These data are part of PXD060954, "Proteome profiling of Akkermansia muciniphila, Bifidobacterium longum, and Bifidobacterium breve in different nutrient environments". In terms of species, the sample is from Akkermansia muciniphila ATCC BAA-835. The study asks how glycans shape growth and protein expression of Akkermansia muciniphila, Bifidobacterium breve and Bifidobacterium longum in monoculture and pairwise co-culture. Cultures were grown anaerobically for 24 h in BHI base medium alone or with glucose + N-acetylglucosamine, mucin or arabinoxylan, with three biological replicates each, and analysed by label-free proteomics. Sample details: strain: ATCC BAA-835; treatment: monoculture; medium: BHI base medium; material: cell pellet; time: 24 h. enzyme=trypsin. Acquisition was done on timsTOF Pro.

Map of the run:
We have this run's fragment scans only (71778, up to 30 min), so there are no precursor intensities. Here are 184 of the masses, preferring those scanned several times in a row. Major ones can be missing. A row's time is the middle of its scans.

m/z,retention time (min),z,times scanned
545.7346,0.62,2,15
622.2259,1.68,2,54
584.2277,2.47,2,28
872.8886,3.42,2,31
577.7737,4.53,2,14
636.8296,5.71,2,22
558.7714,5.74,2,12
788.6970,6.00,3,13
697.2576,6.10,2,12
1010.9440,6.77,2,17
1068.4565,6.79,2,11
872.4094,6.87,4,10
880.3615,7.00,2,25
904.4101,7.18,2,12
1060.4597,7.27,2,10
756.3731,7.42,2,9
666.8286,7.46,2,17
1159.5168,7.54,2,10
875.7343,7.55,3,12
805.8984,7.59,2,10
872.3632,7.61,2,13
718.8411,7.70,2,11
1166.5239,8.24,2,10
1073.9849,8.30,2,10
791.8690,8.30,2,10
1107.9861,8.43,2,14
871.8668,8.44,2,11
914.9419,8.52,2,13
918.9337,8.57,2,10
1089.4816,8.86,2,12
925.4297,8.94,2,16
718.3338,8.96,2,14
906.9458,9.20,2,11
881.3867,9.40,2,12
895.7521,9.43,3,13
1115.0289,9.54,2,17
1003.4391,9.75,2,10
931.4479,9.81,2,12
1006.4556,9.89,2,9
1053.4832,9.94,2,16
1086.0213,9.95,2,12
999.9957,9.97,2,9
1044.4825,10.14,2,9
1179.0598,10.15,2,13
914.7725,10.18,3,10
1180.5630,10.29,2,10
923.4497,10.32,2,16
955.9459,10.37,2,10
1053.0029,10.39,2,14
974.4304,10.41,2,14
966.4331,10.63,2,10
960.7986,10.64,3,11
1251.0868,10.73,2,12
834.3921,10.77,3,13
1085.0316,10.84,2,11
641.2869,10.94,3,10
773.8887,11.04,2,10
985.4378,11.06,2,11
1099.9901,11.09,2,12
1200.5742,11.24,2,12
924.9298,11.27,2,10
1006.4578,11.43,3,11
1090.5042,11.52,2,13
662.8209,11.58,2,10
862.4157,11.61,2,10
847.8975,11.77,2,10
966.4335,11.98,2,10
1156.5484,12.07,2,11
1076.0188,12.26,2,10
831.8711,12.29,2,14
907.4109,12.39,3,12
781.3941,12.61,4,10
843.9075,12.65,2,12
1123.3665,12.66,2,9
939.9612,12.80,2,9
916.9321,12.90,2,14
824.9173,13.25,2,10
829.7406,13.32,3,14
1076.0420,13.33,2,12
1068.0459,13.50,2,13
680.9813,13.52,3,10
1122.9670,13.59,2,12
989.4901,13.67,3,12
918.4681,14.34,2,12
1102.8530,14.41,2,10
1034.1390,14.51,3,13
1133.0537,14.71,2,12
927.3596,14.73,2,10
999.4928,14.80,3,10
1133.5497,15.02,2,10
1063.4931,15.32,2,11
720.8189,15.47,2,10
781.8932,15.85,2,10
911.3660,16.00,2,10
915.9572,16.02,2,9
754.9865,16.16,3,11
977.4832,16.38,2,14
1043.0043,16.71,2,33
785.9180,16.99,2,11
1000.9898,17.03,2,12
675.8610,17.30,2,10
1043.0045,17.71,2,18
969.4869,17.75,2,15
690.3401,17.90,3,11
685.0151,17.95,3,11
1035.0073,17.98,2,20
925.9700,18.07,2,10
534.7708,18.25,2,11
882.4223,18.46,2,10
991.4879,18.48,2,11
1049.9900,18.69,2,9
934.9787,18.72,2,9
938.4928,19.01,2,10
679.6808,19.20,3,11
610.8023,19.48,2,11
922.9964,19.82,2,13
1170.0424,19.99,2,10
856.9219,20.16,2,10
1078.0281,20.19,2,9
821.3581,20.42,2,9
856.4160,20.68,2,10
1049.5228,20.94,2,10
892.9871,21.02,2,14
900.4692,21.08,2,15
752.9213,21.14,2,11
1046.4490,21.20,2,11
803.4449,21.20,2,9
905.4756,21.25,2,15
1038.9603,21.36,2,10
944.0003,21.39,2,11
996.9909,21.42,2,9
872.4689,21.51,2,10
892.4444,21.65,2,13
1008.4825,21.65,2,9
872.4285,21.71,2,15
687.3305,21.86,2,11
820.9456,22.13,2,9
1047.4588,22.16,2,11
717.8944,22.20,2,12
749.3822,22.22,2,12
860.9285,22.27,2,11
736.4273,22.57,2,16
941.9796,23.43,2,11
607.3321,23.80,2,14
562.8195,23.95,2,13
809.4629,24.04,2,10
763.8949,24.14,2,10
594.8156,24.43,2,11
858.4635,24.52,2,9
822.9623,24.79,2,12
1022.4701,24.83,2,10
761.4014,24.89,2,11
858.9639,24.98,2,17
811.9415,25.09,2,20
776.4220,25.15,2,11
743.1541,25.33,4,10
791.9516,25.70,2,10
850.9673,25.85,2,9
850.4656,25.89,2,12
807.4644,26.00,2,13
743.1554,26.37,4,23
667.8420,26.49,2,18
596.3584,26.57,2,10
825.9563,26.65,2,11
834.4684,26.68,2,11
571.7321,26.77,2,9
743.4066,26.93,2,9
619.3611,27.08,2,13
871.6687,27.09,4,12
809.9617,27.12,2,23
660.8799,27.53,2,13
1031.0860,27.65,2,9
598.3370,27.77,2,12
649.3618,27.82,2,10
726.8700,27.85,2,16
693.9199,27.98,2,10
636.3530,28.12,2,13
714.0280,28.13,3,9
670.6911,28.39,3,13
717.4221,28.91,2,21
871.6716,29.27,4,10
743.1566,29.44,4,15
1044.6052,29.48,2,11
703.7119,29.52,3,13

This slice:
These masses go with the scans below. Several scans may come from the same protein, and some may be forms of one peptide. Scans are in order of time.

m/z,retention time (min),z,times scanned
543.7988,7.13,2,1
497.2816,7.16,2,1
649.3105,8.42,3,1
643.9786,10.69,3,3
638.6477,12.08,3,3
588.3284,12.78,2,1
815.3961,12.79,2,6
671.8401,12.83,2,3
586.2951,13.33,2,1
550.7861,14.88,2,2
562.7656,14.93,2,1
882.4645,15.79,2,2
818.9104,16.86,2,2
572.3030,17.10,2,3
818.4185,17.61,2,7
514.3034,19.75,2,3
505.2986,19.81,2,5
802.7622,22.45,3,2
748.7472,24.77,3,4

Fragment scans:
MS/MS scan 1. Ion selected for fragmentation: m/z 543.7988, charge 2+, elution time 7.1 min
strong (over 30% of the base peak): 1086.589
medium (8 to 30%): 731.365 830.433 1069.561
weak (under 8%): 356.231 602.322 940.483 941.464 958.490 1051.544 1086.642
Match: KQVEEQIGR
Chance of being right: 99%
Ion assignments: b3 at 356.231 | y5 at 602.322 | y6 at 731.365 | y7 at 830.433 | y8-H2O at 940.483 | y8-NH3 at 941.464 | y8 at 958.490 | p at 1086.589

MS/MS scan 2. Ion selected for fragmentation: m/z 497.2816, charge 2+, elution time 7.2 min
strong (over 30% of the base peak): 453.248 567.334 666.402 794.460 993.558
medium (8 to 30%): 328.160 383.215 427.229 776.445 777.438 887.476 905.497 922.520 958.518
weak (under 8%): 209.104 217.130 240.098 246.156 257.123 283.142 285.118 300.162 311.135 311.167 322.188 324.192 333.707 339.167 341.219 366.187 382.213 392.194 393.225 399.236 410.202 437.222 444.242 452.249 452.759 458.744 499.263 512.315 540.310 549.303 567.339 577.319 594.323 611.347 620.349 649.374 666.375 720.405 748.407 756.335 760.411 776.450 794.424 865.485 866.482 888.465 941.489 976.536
Match: AQQVLAHAR
Chance of being right: 99%
Ion assignments: int. AH at 209.104 | y2 at 246.156 | int. QQ at 257.123 | a3 at 300.162 | b3-NH3 at 311.135 | int. LAH at 322.188 | b3 at 328.160 | y6^2+ at 333.707 | int. QVL at 341.219 | y3-NH3 at 366.187 | y3 at 383.215 | int. LAHA at 393.225 | a4 at 399.236 | b4-NH3 at 410.202 | b4 at 427.229 | y4-NH3 at 437.222 | y8-NH3^2+ at 453.248 | a5 at 512.315 | b5 at 540.310 | y5 at 567.334 | b6-NH3 at 594.323 | b6 at 611.347 | y6-NH3 at 649.374 | y6 at 666.402 | b7 at 748.407 | y7-NH3 at 777.438 | y7 at 794.460 | y8-NH3 at 905.497 | y8 at 922.520 | p at 993.558

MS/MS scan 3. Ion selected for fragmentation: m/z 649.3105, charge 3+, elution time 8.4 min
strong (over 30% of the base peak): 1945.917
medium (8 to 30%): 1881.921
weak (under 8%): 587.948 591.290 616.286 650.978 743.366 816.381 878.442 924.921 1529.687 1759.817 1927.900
Match: VSQM[+15.9949]TRPDHISNM[+15.9949]EIR
Chance of being right: 90%
Ion assignments: b10^2+ at 591.290 | y15^3+ at 616.286 | y13^2+ at 816.381 | y7 at 878.442 | b13 at 1529.687 | y14 at 1759.817 | p at 1945.917

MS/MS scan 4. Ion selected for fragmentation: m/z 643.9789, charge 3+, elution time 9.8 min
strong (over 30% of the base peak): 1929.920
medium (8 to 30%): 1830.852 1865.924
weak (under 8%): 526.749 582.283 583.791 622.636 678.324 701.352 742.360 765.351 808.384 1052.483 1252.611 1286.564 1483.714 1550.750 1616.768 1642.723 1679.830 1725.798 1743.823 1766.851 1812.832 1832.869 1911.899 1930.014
Match: VSQMTRPDHISNM[+15.9949]EIR
Chance of being right: 90%
Ion assignments: b9^2+ at 526.749 | y5 at 678.324 | y6-CH4SO at 701.352 | y6 at 765.351 | y13^2+ at 808.384 | b9 at 1052.483 | b11 at 1252.611 | b14 at 1642.723 | y14-CH4SO at 1679.830 | y14-H2O at 1725.798 | y14 at 1743.823 | y15-CH4SO at 1766.851 | y15-H2O at 1812.832 | y15 at 1830.852 | p at 1929.920

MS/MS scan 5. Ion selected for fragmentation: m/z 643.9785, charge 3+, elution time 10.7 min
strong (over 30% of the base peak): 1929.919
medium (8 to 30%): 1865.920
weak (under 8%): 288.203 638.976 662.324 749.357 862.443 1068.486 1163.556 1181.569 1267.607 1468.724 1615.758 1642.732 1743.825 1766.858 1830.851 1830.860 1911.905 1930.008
Same precursor as scan 4. A modification may sit on another residue here, which would move the fragments between the two sites. The peaks in common include scan 4's b14, y14 and y15.
Match: VSQM[+15.9949]TRPDHISNMEIR
Chance of being right: 99%
Ion assignments: y2 at 288.203 | y5 at 662.324 | y6 at 749.357 | y7 at 862.443 | b9 at 1068.486 | b10-H2O at 1163.556 | b10 at 1181.569 | y12 at 1468.724 | y13 at 1615.758 | b14 at 1642.732 | y14 at 1743.825 | y15-CH4SO at 1766.858 | y15 at 1830.860 | p at 1929.919

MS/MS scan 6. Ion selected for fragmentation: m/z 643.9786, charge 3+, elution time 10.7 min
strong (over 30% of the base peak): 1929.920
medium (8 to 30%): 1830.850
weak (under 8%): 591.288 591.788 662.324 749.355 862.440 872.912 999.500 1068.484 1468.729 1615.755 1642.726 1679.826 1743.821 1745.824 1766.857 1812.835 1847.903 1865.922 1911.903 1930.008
The same precursor as scan 5 and at about the same time. Recurring here: scan 5's b14, y5, y6, y7, y12, y13, y14 and y15.
Match: VSQM[+15.9949]TRPDHISNMEIR
Chance of being right: 99%
Ion assignments: b10^2+ at 591.288 | b10^2+ isotope at 591.788 | y5 at 662.324 | y6 at 749.355 | y7 at 862.440 | y8 at 999.500 | b9 at 1068.484 | y12 at 1468.729 | y13 at 1615.755 | b14 at 1642.726 | y14-CH4SO at 1679.826 | y14 at 1743.821 | y15-CH4SO at 1766.857 | y15-H2O at 1812.835 | y15 at 1830.850 | p at 1929.920

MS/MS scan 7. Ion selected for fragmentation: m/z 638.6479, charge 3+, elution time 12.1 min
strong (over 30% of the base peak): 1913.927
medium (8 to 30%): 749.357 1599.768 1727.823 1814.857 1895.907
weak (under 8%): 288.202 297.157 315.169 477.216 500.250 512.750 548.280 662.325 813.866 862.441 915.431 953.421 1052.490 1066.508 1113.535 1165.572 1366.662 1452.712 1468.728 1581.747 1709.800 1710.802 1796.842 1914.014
Against scan 5, the neutral mass is about 15.99 Da lighter. Recurring here: scan 5's y2, y5, y6, y7 and y12. Shifted by that mass: that scan's b9 to 1052.490, b10 to 1165.572, y13 to 1599.768, y14 to 1727.823, y15 to 1814.857.
Match: VSQMTRPDHISNMEIR
Chance of being right: 99%
Ion assignments: y2 at 288.202 | b3-H2O at 297.157 | b3 at 315.169 | y8^2+ at 500.250 | y4 at 548.280 | y5 at 662.325 | y6 at 749.357 | b14^2+ at 813.866 | y7 at 862.441 | b8 at 915.431 | b9 at 1052.490 | b10 at 1165.572 | y12 at 1468.728 | y13-H2O at 1581.747 | y13 at 1599.768 | y14-H2O at 1709.800 | y14-NH3 at 1710.802 | y14 at 1727.823 | y15-H2O at 1796.842 | y15 at 1814.857 | p at 1913.927

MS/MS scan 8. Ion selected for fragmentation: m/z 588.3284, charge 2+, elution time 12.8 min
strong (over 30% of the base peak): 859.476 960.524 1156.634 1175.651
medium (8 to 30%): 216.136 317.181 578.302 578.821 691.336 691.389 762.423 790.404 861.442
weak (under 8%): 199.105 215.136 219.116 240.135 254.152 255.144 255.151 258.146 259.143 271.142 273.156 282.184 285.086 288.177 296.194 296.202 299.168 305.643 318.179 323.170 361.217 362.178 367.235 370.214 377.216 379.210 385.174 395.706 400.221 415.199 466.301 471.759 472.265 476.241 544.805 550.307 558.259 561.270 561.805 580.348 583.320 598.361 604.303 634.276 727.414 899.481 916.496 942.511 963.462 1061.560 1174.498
Match: SKTPALQAFGR
Chance of being right: 99%
Ion assignments: b2-NH3 at 199.105 | b2 at 216.136 | b3-H2O at 299.168 | b3 at 317.181 | y3-NH3 at 362.178 | y3 at 379.210 | y9-H2O^2+ at 471.759 | y10^2+ at 544.805 | y5-NH3 at 561.270 | y5 at 578.302 | b6-H2O at 580.348 | b6 at 598.361 | y6 at 691.389 | y7 at 762.423 | y8 at 859.476 | y9-H2O at 942.511 | y9 at 960.524 | p at 1175.651

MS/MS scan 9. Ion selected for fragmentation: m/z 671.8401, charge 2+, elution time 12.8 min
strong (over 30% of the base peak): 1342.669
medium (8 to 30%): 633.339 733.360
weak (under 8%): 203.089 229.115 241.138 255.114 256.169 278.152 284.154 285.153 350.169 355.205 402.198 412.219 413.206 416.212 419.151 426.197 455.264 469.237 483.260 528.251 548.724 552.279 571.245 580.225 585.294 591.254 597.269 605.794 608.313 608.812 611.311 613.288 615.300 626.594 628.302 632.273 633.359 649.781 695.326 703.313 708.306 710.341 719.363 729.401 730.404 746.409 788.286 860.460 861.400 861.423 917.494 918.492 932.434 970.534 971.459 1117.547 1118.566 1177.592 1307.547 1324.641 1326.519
Match: PQAEGNIPYTPR
Chance of being right: 70%
Ion assignments: y3-H2O at 355.205 | b4 at 426.197 | b6-NH3 at 580.225 | b6 at 597.269 | y5 at 633.339 | b7 at 710.341 | y6-NH3 at 729.401 | y6 at 746.409 | y7 at 860.460 | y8 at 917.494 | y10 at 1117.547 | p at 1342.669

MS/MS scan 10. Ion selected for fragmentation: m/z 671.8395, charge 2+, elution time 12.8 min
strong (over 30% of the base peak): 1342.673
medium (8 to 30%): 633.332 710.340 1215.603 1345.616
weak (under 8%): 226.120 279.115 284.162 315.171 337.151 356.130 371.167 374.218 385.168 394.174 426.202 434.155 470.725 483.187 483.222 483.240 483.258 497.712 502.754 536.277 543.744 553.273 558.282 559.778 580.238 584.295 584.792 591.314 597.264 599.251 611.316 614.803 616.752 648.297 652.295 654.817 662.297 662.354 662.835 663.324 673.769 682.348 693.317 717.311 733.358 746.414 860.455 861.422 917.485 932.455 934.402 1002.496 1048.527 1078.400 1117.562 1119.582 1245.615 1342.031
Match: PQAEGNIPYTPR
Chance of being right: 99%
Ion assignments: b2 at 226.120 | b4 at 426.202 | b5 at 483.222 | y4 at 536.277 | b6-NH3 at 580.238 | b6 at 597.264 | y11-NH3^2+ at 614.803 | y5 at 633.332 | p-H2O^2+ at 662.835 | p-NH3^2+ at 663.324 | a7 at 682.348 | b7-NH3 at 693.317 | b7 at 710.340 | y6 at 746.414 | y7 at 860.455 | y8 at 917.485 | y10 at 1117.562 | y11 at 1245.615 | p at 1342.673

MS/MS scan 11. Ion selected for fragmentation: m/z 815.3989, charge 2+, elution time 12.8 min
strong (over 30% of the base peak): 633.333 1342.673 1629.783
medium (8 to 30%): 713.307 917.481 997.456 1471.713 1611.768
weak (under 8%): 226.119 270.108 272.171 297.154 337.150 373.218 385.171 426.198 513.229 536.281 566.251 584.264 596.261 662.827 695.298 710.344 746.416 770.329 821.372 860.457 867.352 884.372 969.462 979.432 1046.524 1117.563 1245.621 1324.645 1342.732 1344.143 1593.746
Compared with scan 10, this peptide measures about 287.12 Da heavier. The peaks in common include that scan's y4, y5, y6, y7, y8, y10 and y11. Moved by the same mass: that scan's b2 to 513.229 (b5 here), b4 to 713.307 (b7 here), b5 to 770.329 (b8 here), b6 to 884.372 (b9 here), b7 to 997.456 (b10 here).
Match: GTEPQAEGNIPYTPR
Chance of being right: 99%
Ion assignments: int. PQ at 226.119 | b3-H2O at 270.108 | y2 at 272.171 | int. PQA at 297.154 | y3 at 373.218 | b4 at 385.171 | int. EPQA at 426.198 | b5 at 513.229 | y4 at 536.281 | b6-H2O at 566.251 | b6 at 584.264 | y5 at 633.333 | y12-H2O^2+ at 662.827 | b7-H2O at 695.298 | b7 at 713.307 | y6 at 746.416 | b8 at 770.329 | y7 at 860.457 | b9-NH3 at 867.352 | b9 at 884.372 | y8 at 917.481 | a10 at 969.462 | b10 at 997.456 | y9 at 1046.524 | y10 at 1117.563 | y11 at 1245.621 | y12 at 1342.673 | y13 at 1471.713 | p at 1629.783

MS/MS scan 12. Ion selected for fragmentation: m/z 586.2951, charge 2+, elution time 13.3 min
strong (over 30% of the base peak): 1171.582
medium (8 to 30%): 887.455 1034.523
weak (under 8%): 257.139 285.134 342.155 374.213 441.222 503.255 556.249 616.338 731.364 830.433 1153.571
Match: HFGVDLEQAR
Chance of being right: 99%
Ion assignments: a2 at 257.139 | b2 at 285.134 | b3 at 342.155 | y3 at 374.213 | b4 at 441.222 | y4 at 503.255 | b5 at 556.249 | y5 at 616.338 | y6 at 731.364 | y7 at 830.433 | y8 at 887.455 | y9 at 1034.523 | p at 1171.582

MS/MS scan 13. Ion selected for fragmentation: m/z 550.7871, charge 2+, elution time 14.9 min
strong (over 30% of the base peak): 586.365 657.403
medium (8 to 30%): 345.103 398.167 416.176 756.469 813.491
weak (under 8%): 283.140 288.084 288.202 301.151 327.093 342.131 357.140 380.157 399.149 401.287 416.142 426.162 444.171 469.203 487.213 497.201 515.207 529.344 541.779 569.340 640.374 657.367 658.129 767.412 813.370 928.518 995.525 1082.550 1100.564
Match: DGDGVAGQILR
Chance of being right: 99%
Ion assignments: b3 at 288.084 | y2 at 288.202 | b4-H2O at 327.093 | b4 at 345.103 | y3 at 401.287 | a5 at 416.176 | b5-H2O at 426.162 | b5 at 444.171 | a6 at 487.213 | b6-H2O at 497.201 | b6 at 515.207 | y4 at 529.344 | p-H2O^2+ at 541.779 | y5-NH3 at 569.340 | y5 at 586.365 | y6-NH3 at 640.374 | y6 at 657.403 | y7 at 756.469 | b9 at 813.370 | y8 at 813.491 | y9 at 928.518 | p at 1100.564

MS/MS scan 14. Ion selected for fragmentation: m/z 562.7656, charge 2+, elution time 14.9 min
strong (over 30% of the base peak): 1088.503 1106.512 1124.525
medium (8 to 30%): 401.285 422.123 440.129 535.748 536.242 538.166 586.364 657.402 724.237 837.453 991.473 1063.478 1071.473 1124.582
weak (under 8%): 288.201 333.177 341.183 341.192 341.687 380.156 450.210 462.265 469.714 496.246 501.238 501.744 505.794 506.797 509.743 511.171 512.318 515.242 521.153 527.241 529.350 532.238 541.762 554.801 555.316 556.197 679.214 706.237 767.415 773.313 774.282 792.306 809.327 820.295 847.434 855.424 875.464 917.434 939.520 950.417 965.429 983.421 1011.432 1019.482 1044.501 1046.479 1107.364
Match: DGDGVAGQILR + an aluminium ion in place of three protons (+23.958 Da) (site open)
Chance of being right: 40%
Ion assignments: y2 at 288.201 | y3 at 401.285 | y4-NH3 at 512.318 | b6-H2O at 521.153 | y4 at 529.350 | y5 at 586.364 | y6 at 657.402 | b8-H2O at 706.237 | b8 at 724.237 | b9-NH3 at 820.295 | b10 at 950.417 | p at 1124.525

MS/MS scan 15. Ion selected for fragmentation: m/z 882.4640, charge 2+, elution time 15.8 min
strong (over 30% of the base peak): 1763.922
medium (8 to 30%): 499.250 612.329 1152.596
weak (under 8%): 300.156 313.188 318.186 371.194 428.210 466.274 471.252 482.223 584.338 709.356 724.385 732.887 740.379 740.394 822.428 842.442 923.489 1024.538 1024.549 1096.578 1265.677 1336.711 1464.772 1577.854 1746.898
Match: GELQAIGATTLNEYRK
Chance of being right: 99%
Ion assignments: b3 at 300.156 | b4 at 428.210 | y3 at 466.274 | a5 at 471.252 | b5-NH3 at 482.223 | b5 at 499.250 | a6 at 584.338 | b6 at 612.329 | y5 at 709.356 | y13-NH3^2+ at 724.385 | y13^2+ at 732.887 | b8 at 740.394 | y7 at 923.489 | y8 at 1024.538 | y10 at 1152.596 | y11 at 1265.677 | y12 at 1336.711 | y13 at 1464.772 | y14 at 1577.854 | p at 1763.922

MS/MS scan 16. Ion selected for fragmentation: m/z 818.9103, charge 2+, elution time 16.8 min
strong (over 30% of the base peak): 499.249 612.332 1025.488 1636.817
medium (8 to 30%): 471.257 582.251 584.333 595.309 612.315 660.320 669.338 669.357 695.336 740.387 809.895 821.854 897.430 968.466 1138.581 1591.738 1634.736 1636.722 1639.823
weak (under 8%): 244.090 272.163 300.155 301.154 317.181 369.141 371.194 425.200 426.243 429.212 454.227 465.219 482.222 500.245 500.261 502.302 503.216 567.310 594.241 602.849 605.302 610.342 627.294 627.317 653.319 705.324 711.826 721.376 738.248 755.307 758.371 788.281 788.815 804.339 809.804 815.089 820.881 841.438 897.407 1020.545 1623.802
Against scan 15, the neutral mass is about 127.11 Da lighter. Shared peaks include scan 15's b3, b5, b6 and b8. Shifted by that mass, divided by the ion's charge: that scan's y5 to 582.251 (y4 here), y8 to 897.430 (y7 here), y10 to 1025.488 (y9 here), y11 to 1138.581 (y10 here), y13^2+ to 669.338 (y12^2+ here).
Match: GELQAIGATTLN[+0.9840]EYR
Chance of being right: 95%
Ion assignments: a3 at 272.163 | b3 at 300.155 | int. ELQ at 371.194 | a5 at 471.257 | b5-NH3 at 482.222 | b5 at 499.249 | y4 at 582.251 | b6-NH3 at 595.309 | y11^2+ at 605.302 | b6 at 612.332 | y12^2+ at 669.338 | b7 at 669.357 | y5 at 695.336 | b8 at 740.387 | p-H2O^2+ at 809.895 | b9 at 841.438 | y7 at 897.430 | y8 at 968.466 | y9 at 1025.488 | y10 at 1138.581 | p at 1636.817

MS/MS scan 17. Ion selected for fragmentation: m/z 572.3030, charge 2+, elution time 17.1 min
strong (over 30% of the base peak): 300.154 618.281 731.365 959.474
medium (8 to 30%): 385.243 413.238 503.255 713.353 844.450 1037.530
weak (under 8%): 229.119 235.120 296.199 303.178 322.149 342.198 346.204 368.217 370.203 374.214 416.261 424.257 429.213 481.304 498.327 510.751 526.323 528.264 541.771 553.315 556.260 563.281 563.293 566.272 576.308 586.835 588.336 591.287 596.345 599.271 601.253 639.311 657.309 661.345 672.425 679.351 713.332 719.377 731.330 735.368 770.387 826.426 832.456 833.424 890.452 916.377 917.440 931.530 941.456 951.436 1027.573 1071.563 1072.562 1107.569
Match: AIDILDEAGAR
Chance of being right: 99%
Ion assignments: int. ID at 229.119 | b3 at 300.154 | y3 at 303.178 | int. IDI at 342.198 | y4 at 374.214 | a4 at 385.243 | b4 at 413.238 | a5 at 498.327 | y5 at 503.255 | b5 at 526.323 | y10-NH3^2+ at 528.264 | p-H2O^2+ at 563.293 | y6-NH3 at 601.253 | y6 at 618.281 | y7-H2O at 713.353 | y7 at 731.365 | b7 at 770.387 | y8 at 844.450 | y9-H2O at 941.456 | y9 at 959.474 | y10 at 1072.562
Likely co-fragmented peptide: HPSMLIPNLC[+57.0215]HGLAR, charge 3, m/z 572.63; its peaks: b2 at 235.120 | b3 at 322.149 | y4 at 416.261 | y5 at 553.315 | b5 at 566.272 | b8 at 890.452 | y9 at 1037.530

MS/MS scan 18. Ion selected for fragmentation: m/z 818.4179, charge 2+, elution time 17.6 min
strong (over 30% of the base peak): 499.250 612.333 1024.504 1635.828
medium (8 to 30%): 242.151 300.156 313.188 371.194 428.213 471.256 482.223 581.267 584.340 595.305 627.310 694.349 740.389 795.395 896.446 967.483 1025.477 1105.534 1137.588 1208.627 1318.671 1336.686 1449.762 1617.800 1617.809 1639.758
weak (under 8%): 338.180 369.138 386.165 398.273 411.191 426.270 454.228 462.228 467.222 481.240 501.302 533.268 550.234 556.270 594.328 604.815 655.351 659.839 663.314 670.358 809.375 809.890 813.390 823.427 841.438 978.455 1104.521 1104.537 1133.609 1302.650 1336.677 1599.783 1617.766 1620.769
Relative to scan 16, this peptide measures about 0.98 Da lighter. The peaks in common include scan 16's b3, b5, b6, b8 and b9. Moved by the same mass: that scan's y4 to 581.267, y5 to 694.349, y7 to 896.446, y8 to 967.483, y9 to 1024.504.
Match: GELQAIGATTLNEYR
Chance of being right: 99%
Ion assignments: int. LQ at 242.151 | b3 at 300.156 | int. LQA at 313.188 | y2 at 338.180 | int. ELQ at 371.194 | int. LQAI at 426.270 | b4 at 428.213 | y3 at 467.222 | a5 at 471.256 | b5-H2O at 481.240 | b5-NH3 at 482.223 | b5 at 499.250 | y4 at 581.267 | a6 at 584.340 | b6-H2O at 594.328 | b6-NH3 at 595.305 | y11^2+ at 604.815 | b6 at 612.333 | y12-H2O^2+ at 659.839 | y5 at 694.349 | b8 at 740.389 | y6 at 795.395 | b9-H2O at 823.427 | b9 at 841.438 | y7 at 896.446 | y8 at 967.483 | y9 at 1024.504 | y10 at 1137.588 | y11 at 1208.627 | y12-H2O at 1318.671 | y12 at 1336.686 | y13 at 1449.762 | p at 1635.828

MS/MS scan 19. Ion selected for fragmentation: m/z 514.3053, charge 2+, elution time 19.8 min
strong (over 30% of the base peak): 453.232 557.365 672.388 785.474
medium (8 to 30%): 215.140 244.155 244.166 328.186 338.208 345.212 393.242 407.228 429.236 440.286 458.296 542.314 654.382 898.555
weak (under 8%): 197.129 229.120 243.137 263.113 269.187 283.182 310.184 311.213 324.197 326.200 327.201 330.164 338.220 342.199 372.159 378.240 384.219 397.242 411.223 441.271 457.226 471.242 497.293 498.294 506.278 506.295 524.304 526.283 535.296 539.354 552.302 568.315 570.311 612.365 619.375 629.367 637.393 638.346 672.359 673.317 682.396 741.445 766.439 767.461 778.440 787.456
Match: ELLDVLTPK
Chance of being right: 99%
Ion assignments: a2 at 215.140 | int. LD at 229.120 | b2 at 243.137 | y2 at 244.166 | y3-H2O at 327.201 | y3-NH3 at 328.186 | b3-H2O at 338.208 | int. LLD at 342.199 | y3 at 345.212 | y7^2+ at 393.242 | int. DVLT at 429.236 | y4-H2O at 440.286 | y4-NH3 at 441.271 | b4-H2O at 453.232 | y4 at 458.296 | b4 at 471.242 | y5-H2O at 539.354 | a5 at 542.314 | b5-H2O at 552.302 | y5 at 557.365 | b5 at 570.311 | y6-H2O at 654.382 | y6 at 672.388 | b7-H2O at 766.439 | y7-H2O at 767.461 | y7 at 785.474 | y8 at 898.555

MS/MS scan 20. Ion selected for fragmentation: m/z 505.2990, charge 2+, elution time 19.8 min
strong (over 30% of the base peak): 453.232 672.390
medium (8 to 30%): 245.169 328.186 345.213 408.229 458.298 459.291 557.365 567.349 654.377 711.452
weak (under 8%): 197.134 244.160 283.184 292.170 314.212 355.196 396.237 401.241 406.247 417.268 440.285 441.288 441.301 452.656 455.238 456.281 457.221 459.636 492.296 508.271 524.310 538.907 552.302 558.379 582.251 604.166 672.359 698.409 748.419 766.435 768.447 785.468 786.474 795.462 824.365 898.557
Compared with scan 19, the neutral mass is about 18.01 Da lighter. The peaks in common include that scan's y3, y4, y5, y6, y7 and y8. Shifted by that mass: scan 19's b4 to 453.232, b5 to 552.302.
Match: [-18.0106]-ELLDVLTPK
Chance of being right: 90%
Ion assignments: y3-NH3 at 328.186 | y3 at 345.213 | y4-H2O at 440.285 | b4 at 453.232 | y4 at 458.298 | a5 at 524.310 | b5 at 552.302 | y5 at 557.365 | y6-H2O at 654.377 | y6 at 672.390 | b7-H2O at 748.419 | b7 at 766.435 | y7-NH3 at 768.447 | y7 at 785.468 | y8 at 898.557

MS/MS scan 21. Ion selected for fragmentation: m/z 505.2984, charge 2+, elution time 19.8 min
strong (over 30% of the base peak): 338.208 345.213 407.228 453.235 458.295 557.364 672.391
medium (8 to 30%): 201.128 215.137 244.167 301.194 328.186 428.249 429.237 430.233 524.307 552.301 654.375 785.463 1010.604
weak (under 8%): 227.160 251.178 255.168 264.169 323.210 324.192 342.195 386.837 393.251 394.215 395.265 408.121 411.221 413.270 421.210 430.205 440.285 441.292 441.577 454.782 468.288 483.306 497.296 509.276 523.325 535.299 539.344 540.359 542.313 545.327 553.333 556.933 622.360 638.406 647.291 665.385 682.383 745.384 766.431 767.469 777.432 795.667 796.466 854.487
Same precursor as scan 20 and at about the same time. The peaks in common include that scan's b4, b5, b7, y3, y4, y5, y6 and y7.
Match: [-18.0106]-ELLDVLTPK
Chance of being right: 75%
Ion assignments: int. LT at 215.137 | y2 at 244.167 | y3-NH3 at 328.186 | b3 at 338.208 | y3 at 345.213 | int. DVLT at 429.237 | y4-H2O at 440.285 | b4 at 453.235 | y4 at 458.295 | a5 at 524.307 | b5 at 552.301 | y5 at 557.364 | y6-H2O at 654.375 | b6 at 665.385 | y6 at 672.391 | b7 at 766.431 | y7-H2O at 767.469 | y7 at 785.463

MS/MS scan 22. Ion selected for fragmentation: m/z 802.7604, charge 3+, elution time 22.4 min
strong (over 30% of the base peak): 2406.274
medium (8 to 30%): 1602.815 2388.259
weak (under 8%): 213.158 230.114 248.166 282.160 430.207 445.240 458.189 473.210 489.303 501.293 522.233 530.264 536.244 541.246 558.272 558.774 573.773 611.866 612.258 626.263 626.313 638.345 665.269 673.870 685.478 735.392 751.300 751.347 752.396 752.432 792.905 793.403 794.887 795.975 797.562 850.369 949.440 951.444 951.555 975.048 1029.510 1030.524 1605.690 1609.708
Match: EAQELNHTYVGTEHLLLGLIR
Chance of being right: 60%
Ion assignments: b4 at 458.189 | y7 at 797.562 | y17^2+ at 975.048 | b14 at 1609.708 | p at 2406.274
Likely co-fragmented peptide: FSFSALVVSGDMEGR, charge 2, m/z 801.38; its peaks: y7 at 751.300 | b7 at 752.396 | y8 at 850.369 | y9 at 949.440

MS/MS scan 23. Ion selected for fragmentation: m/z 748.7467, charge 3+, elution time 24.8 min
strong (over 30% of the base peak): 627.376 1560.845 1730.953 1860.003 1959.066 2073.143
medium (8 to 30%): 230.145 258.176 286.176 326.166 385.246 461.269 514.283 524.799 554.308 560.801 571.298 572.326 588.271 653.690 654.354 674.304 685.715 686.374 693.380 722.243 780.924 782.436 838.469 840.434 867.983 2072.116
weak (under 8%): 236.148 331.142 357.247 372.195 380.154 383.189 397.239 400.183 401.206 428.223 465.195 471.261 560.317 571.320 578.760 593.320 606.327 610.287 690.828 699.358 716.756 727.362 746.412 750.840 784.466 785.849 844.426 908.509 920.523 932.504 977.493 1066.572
Match: TAIVEGLAQEIAQGHVPELLR
Chance of being right: 99%
Ion assignments: b3 at 286.176 | a4 at 357.247 | b4 at 385.246 | b5 at 514.283 | y9^2+ at 524.799 | y10^2+ at 560.317 | b6 at 571.298 | y5 at 627.376 | y18^3+ at 653.690 | y14^2+ at 780.924 | y8 at 920.523 | y14 at 1560.845 | y16 at 1730.953 | y17 at 1860.003 | y18 at 1959.066 | y19 at 2072.116

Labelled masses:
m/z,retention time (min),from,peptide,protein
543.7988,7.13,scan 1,KQVEEQIGR,ATPase AAA-2 domain protein (B2ULB6)
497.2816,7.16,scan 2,AQQVLAHAR,ATPase AAA-2 domain protein (B2ULB6)
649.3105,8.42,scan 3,VSQM[+15.9949]TRPDHISNM[+15.9949]EIR,ATPase AAA-2 domain protein (B2ULB6)
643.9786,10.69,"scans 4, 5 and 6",VSQM[+15.9949]TRPDHISNMEIR,ATPase AAA-2 domain protein (B2ULB6)
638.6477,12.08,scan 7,VSQMTRPDHISNMEIR,ATPase AAA-2 domain protein (B2ULB6)
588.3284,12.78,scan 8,SKTPALQAFGR,ATPase AAA-2 domain protein (B2ULB6)
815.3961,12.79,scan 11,GTEPQAEGNIPYTPR,ATPase AAA-2 domain protein (B2ULB6)
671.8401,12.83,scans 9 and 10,PQAEGNIPYTPR,ATPase AAA-2 domain protein (B2ULB6)
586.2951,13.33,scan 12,HFGVDLEQAR,ATPase AAA-2 domain protein (B2ULB6)
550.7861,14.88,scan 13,DGDGVAGQILR,ATPase AAA-2 domain protein (B2ULB6)
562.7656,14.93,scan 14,"DGDGVAGQILR and an aluminium ion in place of three protons (+23.958 Da), position not fixed by the fragments (only a guess)","ATPase AAA-2 domain protein (B2ULB6), if the peptide is right"
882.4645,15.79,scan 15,GELQAIGATTLNEYRK,ATPase AAA-2 domain protein (B2ULB6)
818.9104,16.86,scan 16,GELQAIGATTLN[+0.9840]EYR,ATPase AAA-2 domain protein (B2ULB6)
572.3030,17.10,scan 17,AIDILDEAGAR,ATPase AAA-2 domain protein (B2ULB6)
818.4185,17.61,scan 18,GELQAIGATTLNEYR,ATPase AAA-2 domain protein (B2ULB6)
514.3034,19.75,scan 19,ELLDVLTPK,ATPase AAA-2 domain protein (B2ULB6)
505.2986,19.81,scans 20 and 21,[-18.0106]-ELLDVLTPK,ATPase AAA-2 domain protein (B2ULB6)
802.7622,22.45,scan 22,EAQELNHTYVGTEHLLLGLIR (uncertain),"ATPase AAA-2 domain protein (B2ULB6), if the peptide is right"
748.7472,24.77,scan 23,TAIVEGLAQEIAQGHVPELLR,ATPase AAA-2 domain protein (B2ULB6)

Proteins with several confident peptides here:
- Scans 1, 2, 3, 4, 5, 6, 7, 8, 10, 11, 12, 13, 15, 16, 17, 18, 19, 20 and 23: 13 peptides of ATPase AAA-2 domain protein (Amuc_0059, B2ULB6). These scans cover residues 8-16, 60-83, 115-135, 137-145, 187-197, 244-264, 336-351, 420-430 and 433-448 of its 860 residues. Scans 9, 14, 21 and 22 may belong here too.